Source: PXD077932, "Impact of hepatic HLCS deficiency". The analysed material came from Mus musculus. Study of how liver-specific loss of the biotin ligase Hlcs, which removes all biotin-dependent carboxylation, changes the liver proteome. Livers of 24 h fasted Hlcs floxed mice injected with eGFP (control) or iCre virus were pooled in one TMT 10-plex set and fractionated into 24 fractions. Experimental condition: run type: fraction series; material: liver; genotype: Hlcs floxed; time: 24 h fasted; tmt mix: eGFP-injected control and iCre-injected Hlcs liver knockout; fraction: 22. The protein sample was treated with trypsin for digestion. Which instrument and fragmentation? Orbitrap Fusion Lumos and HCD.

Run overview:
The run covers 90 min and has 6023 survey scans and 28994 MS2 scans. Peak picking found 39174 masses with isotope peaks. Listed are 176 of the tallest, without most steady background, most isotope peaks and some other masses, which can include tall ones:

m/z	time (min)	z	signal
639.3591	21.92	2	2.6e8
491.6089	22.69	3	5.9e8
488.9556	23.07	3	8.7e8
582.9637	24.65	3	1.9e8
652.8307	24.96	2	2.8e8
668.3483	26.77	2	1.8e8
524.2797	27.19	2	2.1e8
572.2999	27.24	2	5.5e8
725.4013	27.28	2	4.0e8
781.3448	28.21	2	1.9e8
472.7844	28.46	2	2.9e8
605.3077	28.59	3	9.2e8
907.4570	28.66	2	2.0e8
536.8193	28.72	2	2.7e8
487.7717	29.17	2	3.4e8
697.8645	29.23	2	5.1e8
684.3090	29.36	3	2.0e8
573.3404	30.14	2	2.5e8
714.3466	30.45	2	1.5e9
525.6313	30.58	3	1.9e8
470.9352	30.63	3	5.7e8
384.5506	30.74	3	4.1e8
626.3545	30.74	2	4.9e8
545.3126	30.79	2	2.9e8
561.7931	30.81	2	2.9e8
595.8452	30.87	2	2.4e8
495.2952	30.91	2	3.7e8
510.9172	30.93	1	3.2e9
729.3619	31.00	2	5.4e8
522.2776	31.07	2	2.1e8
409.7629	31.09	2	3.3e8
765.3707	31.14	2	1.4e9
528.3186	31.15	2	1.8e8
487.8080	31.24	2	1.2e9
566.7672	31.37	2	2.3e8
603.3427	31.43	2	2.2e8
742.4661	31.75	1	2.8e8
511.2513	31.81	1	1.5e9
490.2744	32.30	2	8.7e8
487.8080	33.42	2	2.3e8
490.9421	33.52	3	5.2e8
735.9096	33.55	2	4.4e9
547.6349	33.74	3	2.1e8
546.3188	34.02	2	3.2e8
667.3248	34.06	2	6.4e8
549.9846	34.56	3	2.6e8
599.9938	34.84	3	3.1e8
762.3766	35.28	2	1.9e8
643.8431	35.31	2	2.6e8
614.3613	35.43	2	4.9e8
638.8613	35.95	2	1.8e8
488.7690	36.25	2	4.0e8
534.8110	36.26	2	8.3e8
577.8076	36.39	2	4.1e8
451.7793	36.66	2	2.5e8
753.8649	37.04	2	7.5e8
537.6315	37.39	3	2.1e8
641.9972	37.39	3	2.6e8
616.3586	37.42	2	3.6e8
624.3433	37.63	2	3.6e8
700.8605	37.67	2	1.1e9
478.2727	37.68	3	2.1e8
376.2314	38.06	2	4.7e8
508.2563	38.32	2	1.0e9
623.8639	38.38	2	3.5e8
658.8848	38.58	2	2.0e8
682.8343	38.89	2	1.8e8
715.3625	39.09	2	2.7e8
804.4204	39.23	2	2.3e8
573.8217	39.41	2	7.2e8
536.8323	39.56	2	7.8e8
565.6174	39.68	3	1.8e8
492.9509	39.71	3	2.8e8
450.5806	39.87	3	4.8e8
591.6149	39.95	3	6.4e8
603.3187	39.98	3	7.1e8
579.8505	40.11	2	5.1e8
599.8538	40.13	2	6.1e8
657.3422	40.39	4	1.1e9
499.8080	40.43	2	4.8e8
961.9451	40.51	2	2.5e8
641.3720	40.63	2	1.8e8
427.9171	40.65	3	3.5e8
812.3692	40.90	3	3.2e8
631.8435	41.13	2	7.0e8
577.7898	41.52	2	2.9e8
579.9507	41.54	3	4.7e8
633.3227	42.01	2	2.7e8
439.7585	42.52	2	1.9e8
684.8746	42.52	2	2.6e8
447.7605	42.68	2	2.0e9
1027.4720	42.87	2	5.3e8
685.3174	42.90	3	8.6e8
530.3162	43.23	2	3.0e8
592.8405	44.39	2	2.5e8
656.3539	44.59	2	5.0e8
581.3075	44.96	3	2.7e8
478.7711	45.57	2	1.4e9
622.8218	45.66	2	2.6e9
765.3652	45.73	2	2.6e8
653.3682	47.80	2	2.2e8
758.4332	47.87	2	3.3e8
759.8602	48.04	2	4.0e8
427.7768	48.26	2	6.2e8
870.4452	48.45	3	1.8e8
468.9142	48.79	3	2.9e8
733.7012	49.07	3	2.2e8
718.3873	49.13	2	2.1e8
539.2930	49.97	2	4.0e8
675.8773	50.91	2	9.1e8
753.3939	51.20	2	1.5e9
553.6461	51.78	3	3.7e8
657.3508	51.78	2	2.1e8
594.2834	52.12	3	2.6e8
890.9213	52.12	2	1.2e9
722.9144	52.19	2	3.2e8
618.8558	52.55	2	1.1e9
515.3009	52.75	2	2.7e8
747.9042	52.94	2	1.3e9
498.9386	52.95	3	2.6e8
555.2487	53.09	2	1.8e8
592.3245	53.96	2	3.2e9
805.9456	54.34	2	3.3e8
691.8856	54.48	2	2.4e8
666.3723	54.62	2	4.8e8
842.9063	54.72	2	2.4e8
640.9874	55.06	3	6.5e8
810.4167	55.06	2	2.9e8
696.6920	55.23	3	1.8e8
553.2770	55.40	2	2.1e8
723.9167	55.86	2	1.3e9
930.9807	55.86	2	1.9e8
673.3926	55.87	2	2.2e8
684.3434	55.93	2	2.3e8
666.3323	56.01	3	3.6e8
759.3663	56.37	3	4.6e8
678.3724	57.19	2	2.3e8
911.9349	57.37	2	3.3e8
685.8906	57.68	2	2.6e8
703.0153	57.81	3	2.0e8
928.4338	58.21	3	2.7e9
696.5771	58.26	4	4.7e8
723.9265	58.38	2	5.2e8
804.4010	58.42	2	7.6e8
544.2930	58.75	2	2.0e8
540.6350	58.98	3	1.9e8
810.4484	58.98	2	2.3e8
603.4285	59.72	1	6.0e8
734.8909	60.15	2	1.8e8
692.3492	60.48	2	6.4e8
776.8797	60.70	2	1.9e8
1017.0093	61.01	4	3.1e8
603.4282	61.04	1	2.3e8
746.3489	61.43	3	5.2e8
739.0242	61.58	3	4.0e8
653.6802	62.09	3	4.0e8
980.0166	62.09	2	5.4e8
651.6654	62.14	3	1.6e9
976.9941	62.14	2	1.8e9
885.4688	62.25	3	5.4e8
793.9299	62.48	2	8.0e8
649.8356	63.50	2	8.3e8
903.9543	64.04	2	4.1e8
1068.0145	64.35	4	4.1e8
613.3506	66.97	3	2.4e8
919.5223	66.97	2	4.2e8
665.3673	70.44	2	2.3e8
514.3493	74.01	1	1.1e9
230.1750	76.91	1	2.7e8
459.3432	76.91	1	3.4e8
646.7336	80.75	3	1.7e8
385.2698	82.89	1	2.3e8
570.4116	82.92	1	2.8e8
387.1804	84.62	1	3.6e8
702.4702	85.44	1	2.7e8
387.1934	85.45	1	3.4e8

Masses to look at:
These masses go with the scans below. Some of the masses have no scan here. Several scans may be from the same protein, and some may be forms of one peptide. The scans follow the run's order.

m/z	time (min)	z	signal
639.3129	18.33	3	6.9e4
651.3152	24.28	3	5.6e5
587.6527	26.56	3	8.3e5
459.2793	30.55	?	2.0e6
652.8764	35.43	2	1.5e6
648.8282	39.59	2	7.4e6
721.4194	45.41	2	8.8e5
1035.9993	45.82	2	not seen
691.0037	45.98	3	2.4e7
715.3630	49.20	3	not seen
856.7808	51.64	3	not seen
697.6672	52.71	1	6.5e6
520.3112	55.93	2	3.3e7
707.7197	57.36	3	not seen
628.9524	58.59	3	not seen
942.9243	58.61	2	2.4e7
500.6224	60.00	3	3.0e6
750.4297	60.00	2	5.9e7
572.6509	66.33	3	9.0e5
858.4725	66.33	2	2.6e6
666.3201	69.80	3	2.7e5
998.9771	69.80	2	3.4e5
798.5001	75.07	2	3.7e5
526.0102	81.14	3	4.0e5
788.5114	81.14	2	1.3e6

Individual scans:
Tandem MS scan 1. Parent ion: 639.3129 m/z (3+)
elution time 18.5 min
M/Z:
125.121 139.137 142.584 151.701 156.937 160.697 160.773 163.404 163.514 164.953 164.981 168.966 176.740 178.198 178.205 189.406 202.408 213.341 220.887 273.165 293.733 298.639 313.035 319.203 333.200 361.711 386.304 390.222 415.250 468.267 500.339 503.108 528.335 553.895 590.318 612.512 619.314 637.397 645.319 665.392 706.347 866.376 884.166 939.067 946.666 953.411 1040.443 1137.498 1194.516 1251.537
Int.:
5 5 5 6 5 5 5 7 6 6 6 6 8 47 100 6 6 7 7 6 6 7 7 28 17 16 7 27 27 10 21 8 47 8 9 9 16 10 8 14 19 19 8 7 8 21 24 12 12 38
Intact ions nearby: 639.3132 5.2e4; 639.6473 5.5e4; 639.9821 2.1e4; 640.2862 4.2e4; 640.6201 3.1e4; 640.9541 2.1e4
What it could be:
1. (+229.16)-GQLHGGPSSC(+57.02)SATGTNR 0.99
Protein: Protease 1 (P15636, Achromobacter lyticus), a common contaminant
Ions assigned:
333.200,b4++
361.711,b5++
390.222,b6++
415.250,b2
500.339,a3
528.335,b3
619.314,y6
637.397,a4
665.392,b4
706.347,y7
866.376,y8
953.411,y9
1040.443,y10
1137.498,y11
1194.516,y12
1251.537,y13

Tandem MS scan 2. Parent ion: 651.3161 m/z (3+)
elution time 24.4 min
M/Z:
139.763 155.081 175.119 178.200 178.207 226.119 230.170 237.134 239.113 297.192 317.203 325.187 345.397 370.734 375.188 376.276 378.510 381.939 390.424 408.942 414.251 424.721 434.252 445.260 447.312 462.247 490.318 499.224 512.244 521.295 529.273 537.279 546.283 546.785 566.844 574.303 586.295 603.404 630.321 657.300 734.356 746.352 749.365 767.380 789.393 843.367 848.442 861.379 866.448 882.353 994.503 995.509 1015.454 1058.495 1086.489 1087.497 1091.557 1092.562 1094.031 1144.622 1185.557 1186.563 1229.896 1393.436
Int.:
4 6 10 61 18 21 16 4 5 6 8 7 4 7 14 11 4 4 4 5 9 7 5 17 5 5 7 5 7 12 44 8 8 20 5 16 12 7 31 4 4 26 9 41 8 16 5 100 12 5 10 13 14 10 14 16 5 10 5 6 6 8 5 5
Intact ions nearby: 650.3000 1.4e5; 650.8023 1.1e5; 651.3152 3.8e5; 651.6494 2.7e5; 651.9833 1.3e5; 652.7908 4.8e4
What it could be:
1. (+229.16)-SGAEGDDPGAVHTPQER 0.99
Protein: HEAT repeat-containing protein 6 (Heatr6, Q6P1G0)
Ions assigned:
155.081,int. PG
175.119,y1
226.119,int. PQ
230.170,tag ion
237.134,int. VH
239.113,int. HT
317.203,b1
325.187,int. PGAV
375.188,y6-H2O++
424.721,y7-H2O++
445.260,b3
462.247,int. PGAVH
512.244,y4-NH3
529.273,y4
537.279,y10-H2O++
546.283,y10++
574.303,b4
630.321,y5
746.352,b6
749.365,y6-H2O
767.380,y6
843.367,b7-H2O
848.442,y7-H2O
861.379,b7
866.448,y7
994.503,y9
1015.454,b9
1058.495,a10
1086.489,b10
1087.497,b10 M+1
1091.557,y10
1185.557,b11
1186.563,b11 M+1

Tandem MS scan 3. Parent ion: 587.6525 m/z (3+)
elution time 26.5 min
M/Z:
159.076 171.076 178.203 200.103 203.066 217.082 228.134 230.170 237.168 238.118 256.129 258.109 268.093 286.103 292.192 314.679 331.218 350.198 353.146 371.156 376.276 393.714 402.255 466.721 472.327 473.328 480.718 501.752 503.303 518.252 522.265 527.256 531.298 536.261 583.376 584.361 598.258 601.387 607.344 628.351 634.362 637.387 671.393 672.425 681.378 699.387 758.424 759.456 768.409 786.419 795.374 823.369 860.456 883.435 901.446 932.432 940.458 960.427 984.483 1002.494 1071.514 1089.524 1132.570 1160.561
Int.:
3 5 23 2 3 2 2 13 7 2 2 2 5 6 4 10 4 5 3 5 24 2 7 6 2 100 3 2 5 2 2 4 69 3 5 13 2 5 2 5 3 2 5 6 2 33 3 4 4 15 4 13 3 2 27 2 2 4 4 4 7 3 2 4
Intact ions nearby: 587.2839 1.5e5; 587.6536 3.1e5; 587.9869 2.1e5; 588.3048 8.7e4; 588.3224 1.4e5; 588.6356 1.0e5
What it could be:
1. (+229.16)-TAEPASDTSAQPK(+229.16) 0.99
Protein: Zinc finger CCCH domain-containing protein 4 (Zc3h4, Q6ZPZ3)
Ions assigned:
159.076,int. AS
200.103,int. AQ
203.066,int. SD
217.082,int. DT
230.170,tag ion
237.168,y2++
238.118,int. PAS-H2O
256.129,int. PAS
331.218,b1
371.156,int. PASD
376.276,y1
402.255,b2
473.328,y2
503.303,a3
531.298,b3
583.376,y3-H2O
584.361,y3-NH3
601.387,y3
628.351,b4
671.393,a5
672.425,y4
681.378,b5-H2O
699.387,b5
758.424,a6
759.456,y5
768.409,b6-H2O
786.419,b6
883.435,b7-H2O
901.446,b7
984.483,b8-H2O
1002.494,b8
1071.514,b9-H2O
1089.524,b9
1132.570,a10
1160.561,b10

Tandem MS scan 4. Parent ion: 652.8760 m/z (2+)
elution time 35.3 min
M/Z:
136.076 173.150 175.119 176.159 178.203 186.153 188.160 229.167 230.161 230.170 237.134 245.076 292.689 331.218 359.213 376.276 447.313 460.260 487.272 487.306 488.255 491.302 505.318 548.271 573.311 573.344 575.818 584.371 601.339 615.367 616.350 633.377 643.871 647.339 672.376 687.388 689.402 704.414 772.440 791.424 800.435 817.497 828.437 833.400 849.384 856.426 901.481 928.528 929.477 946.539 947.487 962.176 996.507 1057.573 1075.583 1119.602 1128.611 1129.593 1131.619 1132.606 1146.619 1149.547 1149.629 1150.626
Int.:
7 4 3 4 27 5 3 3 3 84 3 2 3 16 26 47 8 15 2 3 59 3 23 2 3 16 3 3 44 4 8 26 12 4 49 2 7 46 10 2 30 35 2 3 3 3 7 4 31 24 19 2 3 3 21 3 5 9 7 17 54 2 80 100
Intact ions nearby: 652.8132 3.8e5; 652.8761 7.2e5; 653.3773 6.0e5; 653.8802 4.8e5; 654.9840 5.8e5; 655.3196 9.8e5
What it could be:
1. (+229.16)-EELAQEK(+229.16) 0.99
Protein: Bromodomain-containing protein 3 (Brd3, Q8K2F0) (or a close relative)
Ions assigned:
230.170,tag ion
331.218,a1
359.213,b1
376.276,y1
460.260,a2
487.306,y2-H2O
488.255,b2
505.318,y2
573.344,a3
601.339,b3
615.367,y3-H2O
616.350,y3-NH3
633.377,y3
643.871,prec-H2O++
672.376,b4
687.388,y4-NH3
704.414,y4
772.440,a5
800.435,b5
817.497,y5
901.481,a6
928.528,y6-H2O
929.477,b6
946.539,y6

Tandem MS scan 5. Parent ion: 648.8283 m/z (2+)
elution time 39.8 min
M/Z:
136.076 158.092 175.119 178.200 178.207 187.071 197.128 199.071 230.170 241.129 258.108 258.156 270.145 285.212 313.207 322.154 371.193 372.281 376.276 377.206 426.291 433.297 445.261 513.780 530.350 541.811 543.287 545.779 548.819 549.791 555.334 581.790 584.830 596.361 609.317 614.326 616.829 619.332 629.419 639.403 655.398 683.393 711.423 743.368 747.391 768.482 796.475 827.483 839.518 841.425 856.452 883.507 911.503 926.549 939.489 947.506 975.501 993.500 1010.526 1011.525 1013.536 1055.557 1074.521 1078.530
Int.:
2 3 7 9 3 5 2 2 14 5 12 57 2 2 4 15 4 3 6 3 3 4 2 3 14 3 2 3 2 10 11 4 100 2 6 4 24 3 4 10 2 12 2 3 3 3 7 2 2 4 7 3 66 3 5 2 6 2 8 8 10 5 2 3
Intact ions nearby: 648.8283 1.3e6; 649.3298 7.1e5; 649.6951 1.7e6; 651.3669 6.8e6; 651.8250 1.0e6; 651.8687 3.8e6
What it could be:
1. (+229.16)-M(+15.99)LEQLDM(+15.99)R 0.90
Protein: Spliceosome RNA helicase Ddx39b (Ddx39b, Q9Z1N5) (or a close relative)
Ions assigned:
158.092,y1-NH3
175.119,y1
230.170,tag ion
258.156,y2-CH4SO
322.154,y2
377.206,b1
426.291,b2-CH4SO
555.334,b3-CH4SO
614.326,y5-CH4SO
616.829,prec-CH4SO++
619.332,b3
683.393,b4-CH4SO
743.368,y6-CH4SO
747.391,b4
796.475,b5-CH4SO
856.452,y7-CH4SO
911.503,b6-CH4SO
947.506,a6
975.501,b6

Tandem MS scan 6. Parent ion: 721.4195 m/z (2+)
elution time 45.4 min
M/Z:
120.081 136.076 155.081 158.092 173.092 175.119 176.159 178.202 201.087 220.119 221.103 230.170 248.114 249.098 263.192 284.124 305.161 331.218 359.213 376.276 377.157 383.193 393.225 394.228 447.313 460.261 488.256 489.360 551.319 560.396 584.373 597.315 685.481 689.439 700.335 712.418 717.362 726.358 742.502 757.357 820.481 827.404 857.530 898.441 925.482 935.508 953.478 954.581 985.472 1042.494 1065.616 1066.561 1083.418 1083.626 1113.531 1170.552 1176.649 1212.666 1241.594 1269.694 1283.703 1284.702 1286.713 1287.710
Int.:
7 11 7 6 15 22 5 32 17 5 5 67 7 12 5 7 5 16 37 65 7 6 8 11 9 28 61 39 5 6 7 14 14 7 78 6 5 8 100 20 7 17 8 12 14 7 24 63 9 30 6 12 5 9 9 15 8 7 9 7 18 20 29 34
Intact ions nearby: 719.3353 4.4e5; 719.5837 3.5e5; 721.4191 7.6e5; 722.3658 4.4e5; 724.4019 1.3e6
What it could be:
1. (+229.16)-EEPDGPVLK(+229.16) 0.99
Protein: Zinc finger MIZ domain-containing protein 2 (Zmiz2, Q8CIE2)
Ions assigned:
155.081,int. GP
230.170,tag ion
331.218,a1
359.213,b1
376.276,y1
460.261,a2
488.256,b2
489.360,y2
685.481,y4
700.335,b4
712.418,prec-H2O++
742.502,y5
757.357,b5
857.530,y6
925.482,a7
953.478,b7
954.581,y7
1065.616,y8-H2O
1066.561,b8
1083.626,y8

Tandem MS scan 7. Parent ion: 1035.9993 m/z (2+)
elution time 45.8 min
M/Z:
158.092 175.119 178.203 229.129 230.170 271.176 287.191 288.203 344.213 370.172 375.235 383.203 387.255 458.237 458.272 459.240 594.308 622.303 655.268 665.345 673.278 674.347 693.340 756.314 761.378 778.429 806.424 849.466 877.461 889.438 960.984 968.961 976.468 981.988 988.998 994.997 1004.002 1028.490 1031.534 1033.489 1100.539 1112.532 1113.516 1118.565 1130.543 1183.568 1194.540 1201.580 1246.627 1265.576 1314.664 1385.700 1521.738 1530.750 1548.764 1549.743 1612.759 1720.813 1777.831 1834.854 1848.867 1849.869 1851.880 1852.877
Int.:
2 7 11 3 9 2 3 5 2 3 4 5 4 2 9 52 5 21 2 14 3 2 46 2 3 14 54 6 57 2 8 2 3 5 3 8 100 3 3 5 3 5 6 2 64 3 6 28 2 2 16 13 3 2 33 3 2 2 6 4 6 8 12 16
What it could be:
1. (+229.16)-GGDYALAPGSQSSEM(+15.99)SLR 0.99
Protein: H-2 class I histocompatibility antigen, D-B alpha chain (H2-D1, P01899) (or a close relative)
Ions assigned:
158.092,y1-NH3
175.119,y1
230.170,tag ion
271.176,y2-NH3
287.191,b1
288.203,y2
344.213,b2
370.172,int. PGSQ
375.235,y3
458.272,y4-CH4SO
459.240,b3
594.308,a4
622.303,b4
665.345,a5
674.347,y6-CH4SO
693.340,b5
761.378,y7-CH4SO
778.429,a6
806.424,b6
849.466,a7
877.461,b7
889.438,y8-CH4SO
976.468,y9-CH4SO
1004.002,prec-CH4SO++
1031.534,b9
1033.489,y10-CH4SO
1118.565,b10
1130.543,y11-CH4SO
1194.540,y11
1201.580,y12-CH4SO
1246.627,b11
1265.576,y12
1314.664,y13-CH4SO
1385.700,y14-CH4SO
1521.738,a14
1548.764,y15-CH4SO
1549.743,b14
1612.759,y15
1720.813,y17-CH4SO

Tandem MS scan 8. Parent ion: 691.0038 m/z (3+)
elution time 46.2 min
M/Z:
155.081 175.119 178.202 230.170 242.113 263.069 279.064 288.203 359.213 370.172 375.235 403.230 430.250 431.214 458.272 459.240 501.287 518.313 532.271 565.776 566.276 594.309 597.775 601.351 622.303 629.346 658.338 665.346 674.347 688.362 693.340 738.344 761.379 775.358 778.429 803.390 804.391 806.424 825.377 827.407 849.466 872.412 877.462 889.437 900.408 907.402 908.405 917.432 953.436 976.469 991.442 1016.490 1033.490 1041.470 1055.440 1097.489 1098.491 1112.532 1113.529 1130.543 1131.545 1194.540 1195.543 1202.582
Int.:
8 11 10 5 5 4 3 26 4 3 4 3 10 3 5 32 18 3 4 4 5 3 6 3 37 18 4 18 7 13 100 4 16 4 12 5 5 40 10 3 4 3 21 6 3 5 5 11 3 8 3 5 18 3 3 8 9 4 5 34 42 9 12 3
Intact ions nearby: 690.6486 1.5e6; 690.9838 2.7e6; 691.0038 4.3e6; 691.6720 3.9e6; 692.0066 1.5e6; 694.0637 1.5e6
Same neutral mass as scan 7, in a different charge state and at about the same time. Recurring here: that scan's b4, b5, b6, b7, y1, y2, y3 and y11.
What it could be:
1. (+229.16)-GGDYALAPGSQSSEM(+15.99)SLR 0.99
Protein: H-2 class I histocompatibility antigen, D-B alpha chain (H2-D1, P01899) (or a close relative)
Ions assigned:
155.081,int. PG
175.119,y1
230.170,tag ion
242.113,int. PGS
288.203,y2
370.172,int. PGSQ
375.235,y3
458.272,y4-CH4SO
459.240,b3
565.776,y11-CH4SO++
566.276,y11-CH4SO++ M+1
594.309,a4
597.775,y11++
622.303,b4
665.346,a5
674.347,y6-CH4SO
693.340,b5
738.344,y6
761.379,y7-CH4SO
778.429,a6
806.424,b6
825.377,y7
849.466,a7
877.462,b7
889.437,y8-CH4SO
953.436,y8
976.469,y9-CH4SO
1033.490,y10-CH4SO
1097.489,y10
1098.491,y10 M+1
1130.543,y11-CH4SO
1131.545,y11-CH4SO M+1
1194.540,y11
1195.543,y11 M+1

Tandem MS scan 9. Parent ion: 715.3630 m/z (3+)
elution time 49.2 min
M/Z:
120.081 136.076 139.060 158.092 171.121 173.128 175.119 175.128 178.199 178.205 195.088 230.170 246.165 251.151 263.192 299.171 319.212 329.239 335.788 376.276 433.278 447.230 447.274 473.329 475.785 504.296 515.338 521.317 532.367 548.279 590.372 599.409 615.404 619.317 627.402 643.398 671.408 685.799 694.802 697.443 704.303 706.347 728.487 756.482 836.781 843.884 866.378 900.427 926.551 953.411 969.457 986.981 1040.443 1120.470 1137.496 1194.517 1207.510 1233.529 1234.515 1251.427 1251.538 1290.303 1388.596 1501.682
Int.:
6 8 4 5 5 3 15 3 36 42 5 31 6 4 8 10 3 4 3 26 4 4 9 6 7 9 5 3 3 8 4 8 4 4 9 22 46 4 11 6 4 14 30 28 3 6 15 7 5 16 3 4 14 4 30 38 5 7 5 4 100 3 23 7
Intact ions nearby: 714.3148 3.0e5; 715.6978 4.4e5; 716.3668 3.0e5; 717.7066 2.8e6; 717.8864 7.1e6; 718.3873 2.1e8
What it could be: unassigned

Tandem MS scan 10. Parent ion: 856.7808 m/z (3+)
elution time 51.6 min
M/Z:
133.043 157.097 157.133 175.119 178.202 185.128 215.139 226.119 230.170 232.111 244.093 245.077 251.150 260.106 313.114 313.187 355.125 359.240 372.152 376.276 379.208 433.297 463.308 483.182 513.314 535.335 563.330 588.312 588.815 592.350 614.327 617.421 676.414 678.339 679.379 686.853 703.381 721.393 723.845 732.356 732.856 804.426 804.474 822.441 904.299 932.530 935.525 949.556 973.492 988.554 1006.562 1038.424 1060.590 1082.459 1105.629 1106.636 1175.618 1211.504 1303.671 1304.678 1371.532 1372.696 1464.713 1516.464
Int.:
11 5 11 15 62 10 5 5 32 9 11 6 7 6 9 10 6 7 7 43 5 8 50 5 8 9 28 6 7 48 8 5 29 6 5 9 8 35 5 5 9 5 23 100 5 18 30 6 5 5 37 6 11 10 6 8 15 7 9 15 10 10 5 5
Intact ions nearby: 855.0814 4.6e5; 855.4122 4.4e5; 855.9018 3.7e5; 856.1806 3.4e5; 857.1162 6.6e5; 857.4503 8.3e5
What it could be:
1. LAQIHIQQQDQC(+57.02)VAITEESK(+229.16) 0.99
Protein: Dynactin subunit 3 (Dctn3, Q9Z0Y1)
Ions assigned:
133.043,Imm-C(cam)
157.133,a2
185.128,b2
215.139,int. IT
230.170,tag ion
232.111,int. C(+57.02)V-CO
244.093,int. QD
251.150,int. IH
260.106,int. C(+57.02)V
313.187,b3
372.152,int. QQD
376.276,y1
379.208,int. QIH
463.308,y2
535.335,a5
563.330,b5
588.312,b10++
588.815,b10++ M+1
592.350,y3
676.414,b6
703.381,y4-H2O
721.393,y4
723.845,b12-NH3++
732.356,b12++
732.856,b12++ M+1
804.426,y5-H2O
804.474,b7
822.441,y5
932.530,b8
935.525,y6
988.554,y7-H2O
1006.562,y7
1060.590,b9
1105.629,y8
1106.636,y8 M+1
1175.618,b10
1303.671,b11

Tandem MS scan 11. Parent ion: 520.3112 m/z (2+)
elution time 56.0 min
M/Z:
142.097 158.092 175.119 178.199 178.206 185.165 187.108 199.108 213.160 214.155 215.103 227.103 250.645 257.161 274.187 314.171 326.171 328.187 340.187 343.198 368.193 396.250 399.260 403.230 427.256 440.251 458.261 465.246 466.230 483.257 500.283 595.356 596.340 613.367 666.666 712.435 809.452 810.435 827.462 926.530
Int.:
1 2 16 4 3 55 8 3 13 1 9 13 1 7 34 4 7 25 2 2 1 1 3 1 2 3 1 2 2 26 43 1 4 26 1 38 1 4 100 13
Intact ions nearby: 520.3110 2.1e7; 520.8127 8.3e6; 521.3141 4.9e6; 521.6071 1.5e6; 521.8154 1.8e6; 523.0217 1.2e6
What it could be:
1. LVDVLPEVR 0.99
Protein: Carbonic anhydrase 5A, mitochondrial (Ca5a, P23589)
Ions assigned:
158.092,y1-NH3
175.119,y1
185.165,a2
187.108,int. VD-CO
199.108,int. PE-CO
213.160,b2
215.103,int. VD
227.103,int. PE
250.645,y4++
257.161,y2-NH3
274.187,y2
314.171,int. VDV
326.171,int. PEV
328.187,b3
340.187,int. LPE
399.260,a4
403.230,y3
427.256,b4
483.257,y4-NH3
500.283,y4
595.356,y5-H2O
596.340,y5-NH3
613.367,y5
712.435,y6
809.452,y7-H2O
810.435,y7-NH3
827.462,y7
926.530,y8

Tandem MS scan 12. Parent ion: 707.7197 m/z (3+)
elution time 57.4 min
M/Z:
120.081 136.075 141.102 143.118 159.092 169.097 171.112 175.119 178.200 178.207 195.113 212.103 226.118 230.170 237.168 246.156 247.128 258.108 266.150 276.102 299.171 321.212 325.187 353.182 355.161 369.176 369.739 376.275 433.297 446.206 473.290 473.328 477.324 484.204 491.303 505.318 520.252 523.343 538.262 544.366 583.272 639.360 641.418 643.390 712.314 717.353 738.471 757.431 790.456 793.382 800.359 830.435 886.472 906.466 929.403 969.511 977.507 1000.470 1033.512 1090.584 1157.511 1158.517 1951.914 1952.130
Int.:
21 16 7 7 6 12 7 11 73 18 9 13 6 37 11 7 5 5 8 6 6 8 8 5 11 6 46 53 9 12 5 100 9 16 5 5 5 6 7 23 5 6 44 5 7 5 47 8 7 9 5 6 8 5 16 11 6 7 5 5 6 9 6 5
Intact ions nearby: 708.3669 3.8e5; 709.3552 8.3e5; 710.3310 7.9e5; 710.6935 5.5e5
What it could be:
1. VAQM(+15.99)PQEEVELLPPAPK(+229.16) 0.99
Protein: Bromodomain-containing protein 3 (Brd3, Q8K2F0)
Ions assigned:
141.102,int. PA-CO
143.118,a2
169.097,int. PA
171.112,b2
195.113,int. PP
226.118,int. PQ
230.170,tag ion
237.168,y2++
258.108,int. QE
266.150,int. PPA
276.102,int. QM(+15.99)
299.171,b3
321.212,y4++
355.161,int. PQE
369.739,y5++
376.275,y1
446.206,b4
473.328,y2
484.204,int. PQEE
544.366,y3
583.272,int. PQEEV
641.418,y4
712.314,int. PQEEVE
738.471,y5
800.359,b7
929.403,b8
1157.511,b10

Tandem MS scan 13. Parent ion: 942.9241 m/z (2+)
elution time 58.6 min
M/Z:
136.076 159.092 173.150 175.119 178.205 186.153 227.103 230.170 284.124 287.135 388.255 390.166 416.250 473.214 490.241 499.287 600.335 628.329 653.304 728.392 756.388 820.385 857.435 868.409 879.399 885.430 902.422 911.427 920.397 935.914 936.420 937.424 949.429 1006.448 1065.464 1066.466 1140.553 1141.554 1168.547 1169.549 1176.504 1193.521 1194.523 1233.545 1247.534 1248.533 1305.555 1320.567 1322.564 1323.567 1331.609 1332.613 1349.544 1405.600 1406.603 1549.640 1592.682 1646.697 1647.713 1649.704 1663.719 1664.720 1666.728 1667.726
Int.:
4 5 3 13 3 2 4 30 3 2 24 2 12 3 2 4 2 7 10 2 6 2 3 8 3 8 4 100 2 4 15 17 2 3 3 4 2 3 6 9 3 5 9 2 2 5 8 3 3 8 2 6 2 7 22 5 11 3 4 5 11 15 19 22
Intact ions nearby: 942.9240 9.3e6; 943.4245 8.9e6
What it could be:
1. (+229.16)-WM(+15.99)EQEGPEYWER 0.99
Protein: H-2 class I histocompatibility antigen, D-B alpha chain (H2-D1, P01899) (or a close relative)
Ions assigned:
136.076,Imm-Y
159.092,Imm-W
175.119,y1
230.170,tag ion
284.124,int. EGP
287.135,y2-NH3
388.255,a1
390.166,int. PEY
416.250,b1
473.214,y3-NH3
490.241,y3
499.287,b2-CH4SO
628.329,b3-CH4SO
653.304,y4
756.388,b4-CH4SO
820.385,b4
879.399,y6
885.430,b5-CH4SO
936.420,y7
937.424,y7 M+1
949.429,b5
1006.448,b6
1065.464,y8
1168.547,b8-CH4SO
1176.504,y9-NH3
1193.521,y9
1322.564,y10
1331.609,b9-CH4SO
1405.600,y11-CH4SO

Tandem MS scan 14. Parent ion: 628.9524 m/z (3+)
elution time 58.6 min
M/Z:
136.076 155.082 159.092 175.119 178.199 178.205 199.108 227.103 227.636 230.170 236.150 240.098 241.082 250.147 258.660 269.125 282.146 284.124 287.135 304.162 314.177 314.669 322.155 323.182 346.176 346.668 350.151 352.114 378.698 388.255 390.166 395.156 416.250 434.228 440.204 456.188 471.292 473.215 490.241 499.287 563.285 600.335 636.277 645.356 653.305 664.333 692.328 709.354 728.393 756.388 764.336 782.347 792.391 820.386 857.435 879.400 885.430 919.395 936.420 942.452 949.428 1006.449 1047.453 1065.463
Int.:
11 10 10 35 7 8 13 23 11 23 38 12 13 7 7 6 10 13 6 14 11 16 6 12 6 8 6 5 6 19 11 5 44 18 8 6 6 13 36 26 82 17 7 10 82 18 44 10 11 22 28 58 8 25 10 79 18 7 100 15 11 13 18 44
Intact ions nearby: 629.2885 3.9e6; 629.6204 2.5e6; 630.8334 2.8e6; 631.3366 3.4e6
The same neutral mass as scan 13, in a different charge state and at about the same time. The peaks in common include scan 13's b5, b6, y1, y3, y4, y6, y7 and y8.
What it could be:
1. (+229.16)-WM(+15.99)EQEGPEYWER 0.99
Protein: H-2 class I histocompatibility antigen, D-B alpha chain (H2-D1, P01899) (or a close relative)
Ions assigned:
136.076,Imm-Y
155.082,int. GP
159.092,Imm-W
175.119,y1
199.108,int. PE-CO
227.103,int. PE
230.170,tag ion
284.124,int. EGP
287.135,y2-NH3
304.162,y2
322.155,int. YW-CO
350.151,int. YW
388.255,a1
390.166,int. PEY
416.250,b1
440.204,y6++
473.215,y3-NH3
490.241,y3
499.287,b2-CH4SO
563.285,b2
636.277,y4-NH3
653.305,y4
664.333,a3
692.328,b3
756.388,b4-CH4SO
764.336,y5-H2O
782.347,y5
792.391,a4
820.386,b4
879.400,y6
885.430,b5-CH4SO
919.395,y7-NH3
936.420,y7
942.452,b6-CH4SO
949.428,b5
1006.449,b6
1047.453,y8-H2O
1065.463,y8

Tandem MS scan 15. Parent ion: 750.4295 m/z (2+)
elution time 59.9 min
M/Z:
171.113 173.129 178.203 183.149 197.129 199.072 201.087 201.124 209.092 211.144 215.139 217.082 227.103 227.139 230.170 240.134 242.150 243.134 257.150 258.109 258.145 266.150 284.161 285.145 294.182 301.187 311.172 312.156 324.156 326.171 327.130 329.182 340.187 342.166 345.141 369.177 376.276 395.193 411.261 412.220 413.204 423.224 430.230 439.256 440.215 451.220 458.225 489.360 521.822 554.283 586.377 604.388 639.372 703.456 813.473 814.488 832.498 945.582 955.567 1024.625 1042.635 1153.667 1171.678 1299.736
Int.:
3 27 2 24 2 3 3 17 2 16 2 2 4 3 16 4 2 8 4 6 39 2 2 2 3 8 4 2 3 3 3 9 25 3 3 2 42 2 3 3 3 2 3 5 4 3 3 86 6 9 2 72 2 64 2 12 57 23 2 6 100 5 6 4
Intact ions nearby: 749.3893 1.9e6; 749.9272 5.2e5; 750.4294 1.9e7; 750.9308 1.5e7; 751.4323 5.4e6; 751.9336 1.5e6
What it could be:
1. SLGAEPLEVDLK(+229.16) 0.99
Protein: NAD(P) transhydrogenase, mitochondrial (Nnt, Q61941)
Ions assigned:
171.113,int. LG
173.129,a2
183.149,int. PL-CO
201.087,int. AE
201.124,b2
209.092,int. EP-H2O
211.144,int. PL
215.139,int. LE-CO
227.103,int. EP
230.170,tag ion
240.134,b3-H2O
242.150,int. LGA
243.134,int. LE
258.109,int. GAE
258.145,b3
301.187,a4
311.172,b4-H2O
329.182,b4
340.187,int. EPL
376.276,y1
430.230,a5
439.256,int. PLEV
440.215,b5-H2O
458.225,b5
489.360,y2
521.822,y7++
554.283,int. PLEVD
586.377,y3-H2O
604.388,y3
703.456,y4
814.488,y5-H2O
832.498,y5
945.582,y6
1024.625,y7-H2O
1042.635,y7
1153.667,y8-H2O
1171.678,y8
1299.736,y10

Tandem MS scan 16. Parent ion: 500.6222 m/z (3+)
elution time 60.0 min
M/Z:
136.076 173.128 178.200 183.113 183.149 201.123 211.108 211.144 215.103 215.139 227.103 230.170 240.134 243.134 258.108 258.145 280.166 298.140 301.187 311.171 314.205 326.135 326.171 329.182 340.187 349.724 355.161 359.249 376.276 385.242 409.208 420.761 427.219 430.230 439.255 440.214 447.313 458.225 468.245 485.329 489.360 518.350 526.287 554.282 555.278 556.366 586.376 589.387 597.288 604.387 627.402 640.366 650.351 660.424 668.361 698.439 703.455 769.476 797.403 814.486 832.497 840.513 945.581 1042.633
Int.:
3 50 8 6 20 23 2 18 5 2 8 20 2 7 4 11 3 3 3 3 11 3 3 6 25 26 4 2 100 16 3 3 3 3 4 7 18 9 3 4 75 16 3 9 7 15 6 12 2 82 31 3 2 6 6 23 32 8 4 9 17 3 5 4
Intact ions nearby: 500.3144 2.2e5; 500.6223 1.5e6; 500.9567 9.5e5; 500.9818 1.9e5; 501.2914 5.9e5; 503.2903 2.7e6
Same neutral mass as scan 15, at another charge and at about the same time. The peaks in common include scan 15's b5, y1, y2, y3, y4, y5, y6 and y7.
What it could be:
1. SLGAEPLEVDLK(+229.16) 0.99
Protein: NAD(P) transhydrogenase, mitochondrial (Nnt, Q61941)
Ions assigned:
173.128,a2
183.113,b2-H2O
183.149,int. PL-CO
201.123,b2
211.144,int. PL
215.103,int. VD
215.139,int. LE-CO
227.103,int. EP
230.170,tag ion
240.134,b3-H2O
243.134,int. LE
258.108,int. GAE
258.145,b3
298.140,int. AEP
301.187,a4
311.171,b4-H2O
329.182,b4
340.187,int. EPL
355.161,int. GAEP
359.249,y1-NH3
376.276,y1
430.230,a5
439.255,int. PLEV
440.214,b5-H2O
458.225,b5
489.360,y2
554.282,int. PLEVD
555.278,b6
586.376,y3-H2O
604.387,y3
640.366,a7
650.351,b7-H2O
668.361,b7
703.455,y4
797.403,b8
814.486,y5-H2O
832.497,y5
945.581,y6
1042.633,y7

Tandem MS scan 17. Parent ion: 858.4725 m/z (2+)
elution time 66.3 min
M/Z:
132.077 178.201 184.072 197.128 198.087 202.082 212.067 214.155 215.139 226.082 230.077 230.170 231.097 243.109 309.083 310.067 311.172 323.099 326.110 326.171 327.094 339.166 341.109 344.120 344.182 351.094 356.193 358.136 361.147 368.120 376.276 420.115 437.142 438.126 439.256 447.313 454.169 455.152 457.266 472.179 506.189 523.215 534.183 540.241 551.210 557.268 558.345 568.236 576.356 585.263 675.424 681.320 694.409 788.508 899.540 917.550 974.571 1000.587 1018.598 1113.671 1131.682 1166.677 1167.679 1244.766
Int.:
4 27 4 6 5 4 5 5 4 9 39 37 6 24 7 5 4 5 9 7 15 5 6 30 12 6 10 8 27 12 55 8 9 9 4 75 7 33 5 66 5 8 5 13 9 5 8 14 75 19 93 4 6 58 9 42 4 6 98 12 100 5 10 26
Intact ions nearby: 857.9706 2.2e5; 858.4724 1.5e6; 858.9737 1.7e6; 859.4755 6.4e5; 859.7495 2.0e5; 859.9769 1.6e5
What it could be:
1. NDNQILTEIVEAK(+229.16) 0.99
Protein: Protein O-GlcNAcase (Oga, Q9EQQ9)
Ions assigned:
197.128,int. LT-H2O
202.082,a2
212.067,b2-H2O
215.139,int. LT
230.077,b2
230.170,tag ion
231.097,int. TE
243.109,int. NQ
326.110,b3-H2O
326.171,int. LTE-H2O
327.094,b3-NH3
344.120,b3
344.182,int. LTE
356.193,int. NQI
358.136,int. DNQ
376.276,y1
447.313,y2
454.169,b4-H2O
455.152,b4-NH3
457.266,int. ILTE
472.179,b4
557.268,a5
558.345,y3-H2O
568.236,b5-NH3
576.356,y3
585.263,b5
675.424,y4
681.320,b6-NH3
788.508,y5
899.540,y6-H2O
917.550,y6
1000.587,y7-H2O
1018.598,y7
1113.671,y8-H2O
1131.682,y8
1244.766,y9

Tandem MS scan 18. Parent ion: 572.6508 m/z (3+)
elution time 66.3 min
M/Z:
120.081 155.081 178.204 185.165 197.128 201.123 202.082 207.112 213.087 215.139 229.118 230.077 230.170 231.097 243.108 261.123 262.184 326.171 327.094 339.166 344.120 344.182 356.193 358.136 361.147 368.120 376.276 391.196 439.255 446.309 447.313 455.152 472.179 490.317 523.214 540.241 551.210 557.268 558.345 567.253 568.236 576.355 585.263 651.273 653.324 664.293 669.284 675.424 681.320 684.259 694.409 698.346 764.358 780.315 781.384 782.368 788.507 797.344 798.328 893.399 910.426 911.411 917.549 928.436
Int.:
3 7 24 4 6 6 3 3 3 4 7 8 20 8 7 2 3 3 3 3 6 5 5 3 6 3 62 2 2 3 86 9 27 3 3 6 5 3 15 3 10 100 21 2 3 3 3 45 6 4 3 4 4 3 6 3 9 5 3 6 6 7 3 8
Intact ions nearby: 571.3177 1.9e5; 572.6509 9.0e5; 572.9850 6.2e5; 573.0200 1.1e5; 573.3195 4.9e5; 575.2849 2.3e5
Same neutral mass as scan 17, at another charge and at about the same time. The peaks in common include scan 17's b4, b5, y1, y2, y3, y4, y5 and y6.
What it could be:
1. NDNQILTEIVEAK(+229.16) 0.99
Protein: Protein O-GlcNAcase (Oga, Q9EQQ9)
Ions assigned:
197.128,int. LT-H2O
201.123,int. VE-CO
202.082,a2
213.087,int. TE-H2O
215.139,int. LT
229.118,int. VE
230.077,b2
230.170,tag ion
231.097,int. TE
243.108,int. NQ
326.171,int. LTE-H2O
327.094,b3-NH3
344.120,b3
344.182,int. LTE
356.193,int. NQI
358.136,int. DNQ
376.276,y1
447.313,y2
455.152,b4-NH3
472.179,b4
557.268,a5
558.345,y3-H2O
567.253,b5-H2O
568.236,b5-NH3
576.355,y3
585.263,b5
675.424,y4
681.320,b6-NH3
698.346,b6
781.384,b7-H2O
782.368,b7-NH3
788.507,y5
910.426,b8-H2O
911.411,b8-NH3
917.549,y6
928.436,b8

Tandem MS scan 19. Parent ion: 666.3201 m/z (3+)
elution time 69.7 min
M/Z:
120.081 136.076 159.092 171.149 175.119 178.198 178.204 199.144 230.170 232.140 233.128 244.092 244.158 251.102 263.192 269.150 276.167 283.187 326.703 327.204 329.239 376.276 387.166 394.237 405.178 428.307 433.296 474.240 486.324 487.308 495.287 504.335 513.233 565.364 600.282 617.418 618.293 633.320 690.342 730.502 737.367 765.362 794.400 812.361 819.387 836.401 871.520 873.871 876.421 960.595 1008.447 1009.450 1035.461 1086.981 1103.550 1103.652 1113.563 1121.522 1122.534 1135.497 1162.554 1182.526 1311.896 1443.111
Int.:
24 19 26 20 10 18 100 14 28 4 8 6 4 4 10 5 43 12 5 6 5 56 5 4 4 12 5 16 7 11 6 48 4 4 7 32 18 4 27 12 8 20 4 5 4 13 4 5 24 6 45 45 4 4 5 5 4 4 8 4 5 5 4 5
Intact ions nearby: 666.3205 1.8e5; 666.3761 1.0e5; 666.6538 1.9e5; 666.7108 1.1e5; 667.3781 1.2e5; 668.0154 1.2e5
What it could be:
1. (+229.16)-EDGSFAGDIWGEIDTR 0.99
Protein: Geranylgeranyl transferase type-2 subunit beta (Rabggtb, P53612)
Ions assigned:
120.081,Imm-F
159.092,Imm-W
175.119,y1
230.170,tag ion
244.092,int. AGD
276.167,y2
474.240,b2
600.282,b4-H2O
618.293,b4
633.320,y5
690.342,y6
737.367,a5
765.362,b5
836.401,b6
876.421,y7
1008.447,b8
1009.450,b8 M+1
1121.522,b9

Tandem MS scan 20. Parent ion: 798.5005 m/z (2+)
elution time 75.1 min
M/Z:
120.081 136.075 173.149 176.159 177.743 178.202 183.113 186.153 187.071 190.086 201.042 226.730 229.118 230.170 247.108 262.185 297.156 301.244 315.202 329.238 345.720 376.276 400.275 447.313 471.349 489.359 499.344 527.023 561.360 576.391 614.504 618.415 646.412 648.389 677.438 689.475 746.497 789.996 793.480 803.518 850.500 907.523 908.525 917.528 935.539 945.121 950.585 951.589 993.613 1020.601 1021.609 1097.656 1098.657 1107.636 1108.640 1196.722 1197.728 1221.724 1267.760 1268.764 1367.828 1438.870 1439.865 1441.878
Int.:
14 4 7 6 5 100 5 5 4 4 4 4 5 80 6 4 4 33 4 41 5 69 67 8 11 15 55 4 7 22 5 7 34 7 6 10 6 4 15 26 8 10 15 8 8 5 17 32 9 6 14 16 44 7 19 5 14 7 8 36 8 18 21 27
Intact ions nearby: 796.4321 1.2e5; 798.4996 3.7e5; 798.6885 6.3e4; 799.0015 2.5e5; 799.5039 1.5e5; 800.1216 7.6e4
What it could be:
1. (+229.16)-VAVFFGGLSIK(+229.16) 0.99
Protein: Spliceosome RNA helicase Ddx39b (Ddx39b, Q9Z1N5)
Ions assigned:
120.081,Imm-F
230.170,tag ion
301.244,a1
329.238,b1
376.276,y1
400.275,b2
471.349,a3
489.359,y2
499.344,b3
576.391,y3
618.415,a4
646.412,b4
689.475,y4
746.497,y5
793.480,b5
803.518,y6
850.500,b6
907.523,b7
950.585,y7
1020.601,b8
1097.656,y8
1107.636,b9
1196.722,y9
1267.760,y10

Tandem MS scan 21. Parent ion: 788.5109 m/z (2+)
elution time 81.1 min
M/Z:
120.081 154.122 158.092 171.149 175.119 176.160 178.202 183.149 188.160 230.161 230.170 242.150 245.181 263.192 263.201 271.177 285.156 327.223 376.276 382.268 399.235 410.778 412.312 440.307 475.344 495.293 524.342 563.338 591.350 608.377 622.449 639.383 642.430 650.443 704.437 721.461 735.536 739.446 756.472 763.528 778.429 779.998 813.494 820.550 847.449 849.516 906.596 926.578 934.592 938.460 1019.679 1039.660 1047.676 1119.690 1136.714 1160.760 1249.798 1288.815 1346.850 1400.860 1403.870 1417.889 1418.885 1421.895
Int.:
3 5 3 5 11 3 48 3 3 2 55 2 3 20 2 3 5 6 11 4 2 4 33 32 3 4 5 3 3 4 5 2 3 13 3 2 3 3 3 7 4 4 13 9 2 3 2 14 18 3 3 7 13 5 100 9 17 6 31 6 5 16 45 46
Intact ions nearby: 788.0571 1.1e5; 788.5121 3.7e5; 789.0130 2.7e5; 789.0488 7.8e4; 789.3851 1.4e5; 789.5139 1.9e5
What it could be:
1. (+229.16)-PLPILGNLLQLR 0.98
Protein: Cytochrome P450 2F2 (Cyp2f2, P33267) (or a close relative)
Ions assigned:
158.092,y1-NH3
175.119,y1
230.170,tag ion
242.150,int. LQ
271.177,y2-NH3
285.156,int. LGN
327.223,b1
399.235,y3-NH3
412.312,a2
440.307,b2
495.293,int. PILGN
608.377,int. PILGNL
622.449,a4
642.430,y5
650.443,b4
735.536,a5
739.446,y6-NH3
756.472,y6
763.528,b5
779.998,prec-NH3++
813.494,y7
820.550,b6
906.596,a7
926.578,y8
934.592,b7
1019.679,a8
1039.660,y9
1047.676,b8
1119.690,y10-NH3
1136.714,y10
1160.760,b9
1249.798,y11
1288.815,b10

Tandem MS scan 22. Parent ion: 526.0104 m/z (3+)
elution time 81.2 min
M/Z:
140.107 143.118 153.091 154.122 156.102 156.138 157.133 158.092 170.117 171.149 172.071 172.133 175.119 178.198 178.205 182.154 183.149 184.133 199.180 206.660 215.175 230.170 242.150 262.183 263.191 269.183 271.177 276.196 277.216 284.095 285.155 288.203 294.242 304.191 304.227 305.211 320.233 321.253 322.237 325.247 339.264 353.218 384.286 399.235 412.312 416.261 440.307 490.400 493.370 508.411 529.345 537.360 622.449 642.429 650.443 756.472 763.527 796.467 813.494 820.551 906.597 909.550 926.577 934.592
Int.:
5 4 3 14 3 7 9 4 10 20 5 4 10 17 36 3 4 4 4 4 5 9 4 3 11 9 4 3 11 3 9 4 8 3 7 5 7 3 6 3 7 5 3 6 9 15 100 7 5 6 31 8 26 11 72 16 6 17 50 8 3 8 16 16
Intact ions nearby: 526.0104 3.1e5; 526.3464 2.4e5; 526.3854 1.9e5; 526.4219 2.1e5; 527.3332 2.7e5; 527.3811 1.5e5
The same neutral mass as scan 21, at another charge and at about the same time. The peaks in common include that scan's b5, b6, b7, y1, y5, y6, y7 and y8.
What it could be:
1. (+229.16)-PLPILGNLLQLR 0.98
Protein: Cytochrome P450 2F2 (Cyp2f2, P33267) (or a close relative)
Ions assigned:
158.092,y1-NH3
172.071,int. GN
175.119,y1
230.170,tag ion
242.150,int. LQ
271.177,y2-NH3
285.155,int. LGN
288.203,y2
399.235,y3-NH3
412.312,a2
416.261,y3
440.307,b2
529.345,y4
537.360,b3
622.449,a4
642.429,y5
650.443,b4
756.472,y6
763.527,b5
796.467,y7-NH3
813.494,y7
820.551,b6
906.597,a7
909.550,y8-NH3
926.577,y8
934.592,b7

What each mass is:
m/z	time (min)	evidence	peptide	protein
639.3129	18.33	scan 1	(+229.16)-GQLHGGPSSC(+57.02)SATGTNR	Protease 1 (P15636) of Achromobacter lyticus, a contaminant
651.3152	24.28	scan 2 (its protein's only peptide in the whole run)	(+229.16)-SGAEGDDPGAVHTPQER	Heatr6 (rests on one peptide)
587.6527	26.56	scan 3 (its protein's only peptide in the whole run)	(+229.16)-TAEPASDTSAQPK(+229.16)	Zc3h4 (rests on one peptide)
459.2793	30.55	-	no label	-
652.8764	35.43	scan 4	(+229.16)-EELAQEK(+229.16)	Brd3 (or a close relative)
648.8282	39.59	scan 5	(+229.16)-M(+15.99)LEQLDM(+15.99)R	Ddx39b (or a close relative)
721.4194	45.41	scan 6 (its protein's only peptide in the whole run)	(+229.16)-EEPDGPVLK(+229.16)	Zmiz2 (rests on one peptide)
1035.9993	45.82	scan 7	(+229.16)-GGDYALAPGSQSSEM(+15.99)SLR	H2-D1 (or a close relative)
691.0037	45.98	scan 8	(+229.16)-GGDYALAPGSQSSEM(+15.99)SLR	H2-D1 (or a close relative)
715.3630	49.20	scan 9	no label	-
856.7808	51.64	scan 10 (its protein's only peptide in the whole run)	LAQIHIQQQDQC(+57.02)VAITEESK(+229.16)	Dctn3 (rests on one peptide)
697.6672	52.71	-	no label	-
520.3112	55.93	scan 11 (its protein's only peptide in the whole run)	LVDVLPEVR	Ca5a (rests on one peptide)
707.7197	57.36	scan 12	VAQM(+15.99)PQEEVELLPPAPK(+229.16)	Brd3
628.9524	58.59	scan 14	(+229.16)-WM(+15.99)EQEGPEYWER	H2-D1 (or a close relative)
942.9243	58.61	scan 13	(+229.16)-WM(+15.99)EQEGPEYWER	H2-D1 (or a close relative)
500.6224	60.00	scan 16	SLGAEPLEVDLK(+229.16)	Nnt
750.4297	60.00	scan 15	SLGAEPLEVDLK(+229.16)	Nnt
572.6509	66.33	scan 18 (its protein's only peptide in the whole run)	NDNQILTEIVEAK(+229.16)	Oga (rests on one peptide)
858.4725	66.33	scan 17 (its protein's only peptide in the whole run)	NDNQILTEIVEAK(+229.16)	Oga (rests on one peptide)
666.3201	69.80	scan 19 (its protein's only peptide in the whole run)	(+229.16)-EDGSFAGDIWGEIDTR	Rabggtb (rests on one peptide)
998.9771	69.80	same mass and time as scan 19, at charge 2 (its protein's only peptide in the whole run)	(+229.16)-EDGSFAGDIWGEIDTR	Rabggtb (rests on one peptide)
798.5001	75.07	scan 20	(+229.16)-VAVFFGGLSIK(+229.16)	Ddx39b
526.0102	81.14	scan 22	(+229.16)-PLPILGNLLQLR	Cyp2f2 (or a close relative)
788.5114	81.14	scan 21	(+229.16)-PLPILGNLLQLR	Cyp2f2 (or a close relative)

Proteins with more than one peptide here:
- Scans 4 and 12: 2 peptides of Bromodomain-containing protein 3 (Brd3, Q8K2F0). These scans cover residues 136-152 and 659-665 of its 726 residues. 1 of the peptides could also come from a close relative.
- Scans 5 and 20: 2 peptides of Spliceosome RNA helicase Ddx39b (Ddx39b, Q9Z1N5). These scans cover residues 145-155 and 201-208 of its 428 residues. 1 of the peptides could also come from a close relative.
- Scans 7, 8, 13 and 14: 2 peptides of H-2 class I histocompatibility antigen, D-B alpha chain (H2-D1, P01899). These scans cover residues 75-86 and 341-358 of its 362 residues. Each could also come from a close relative.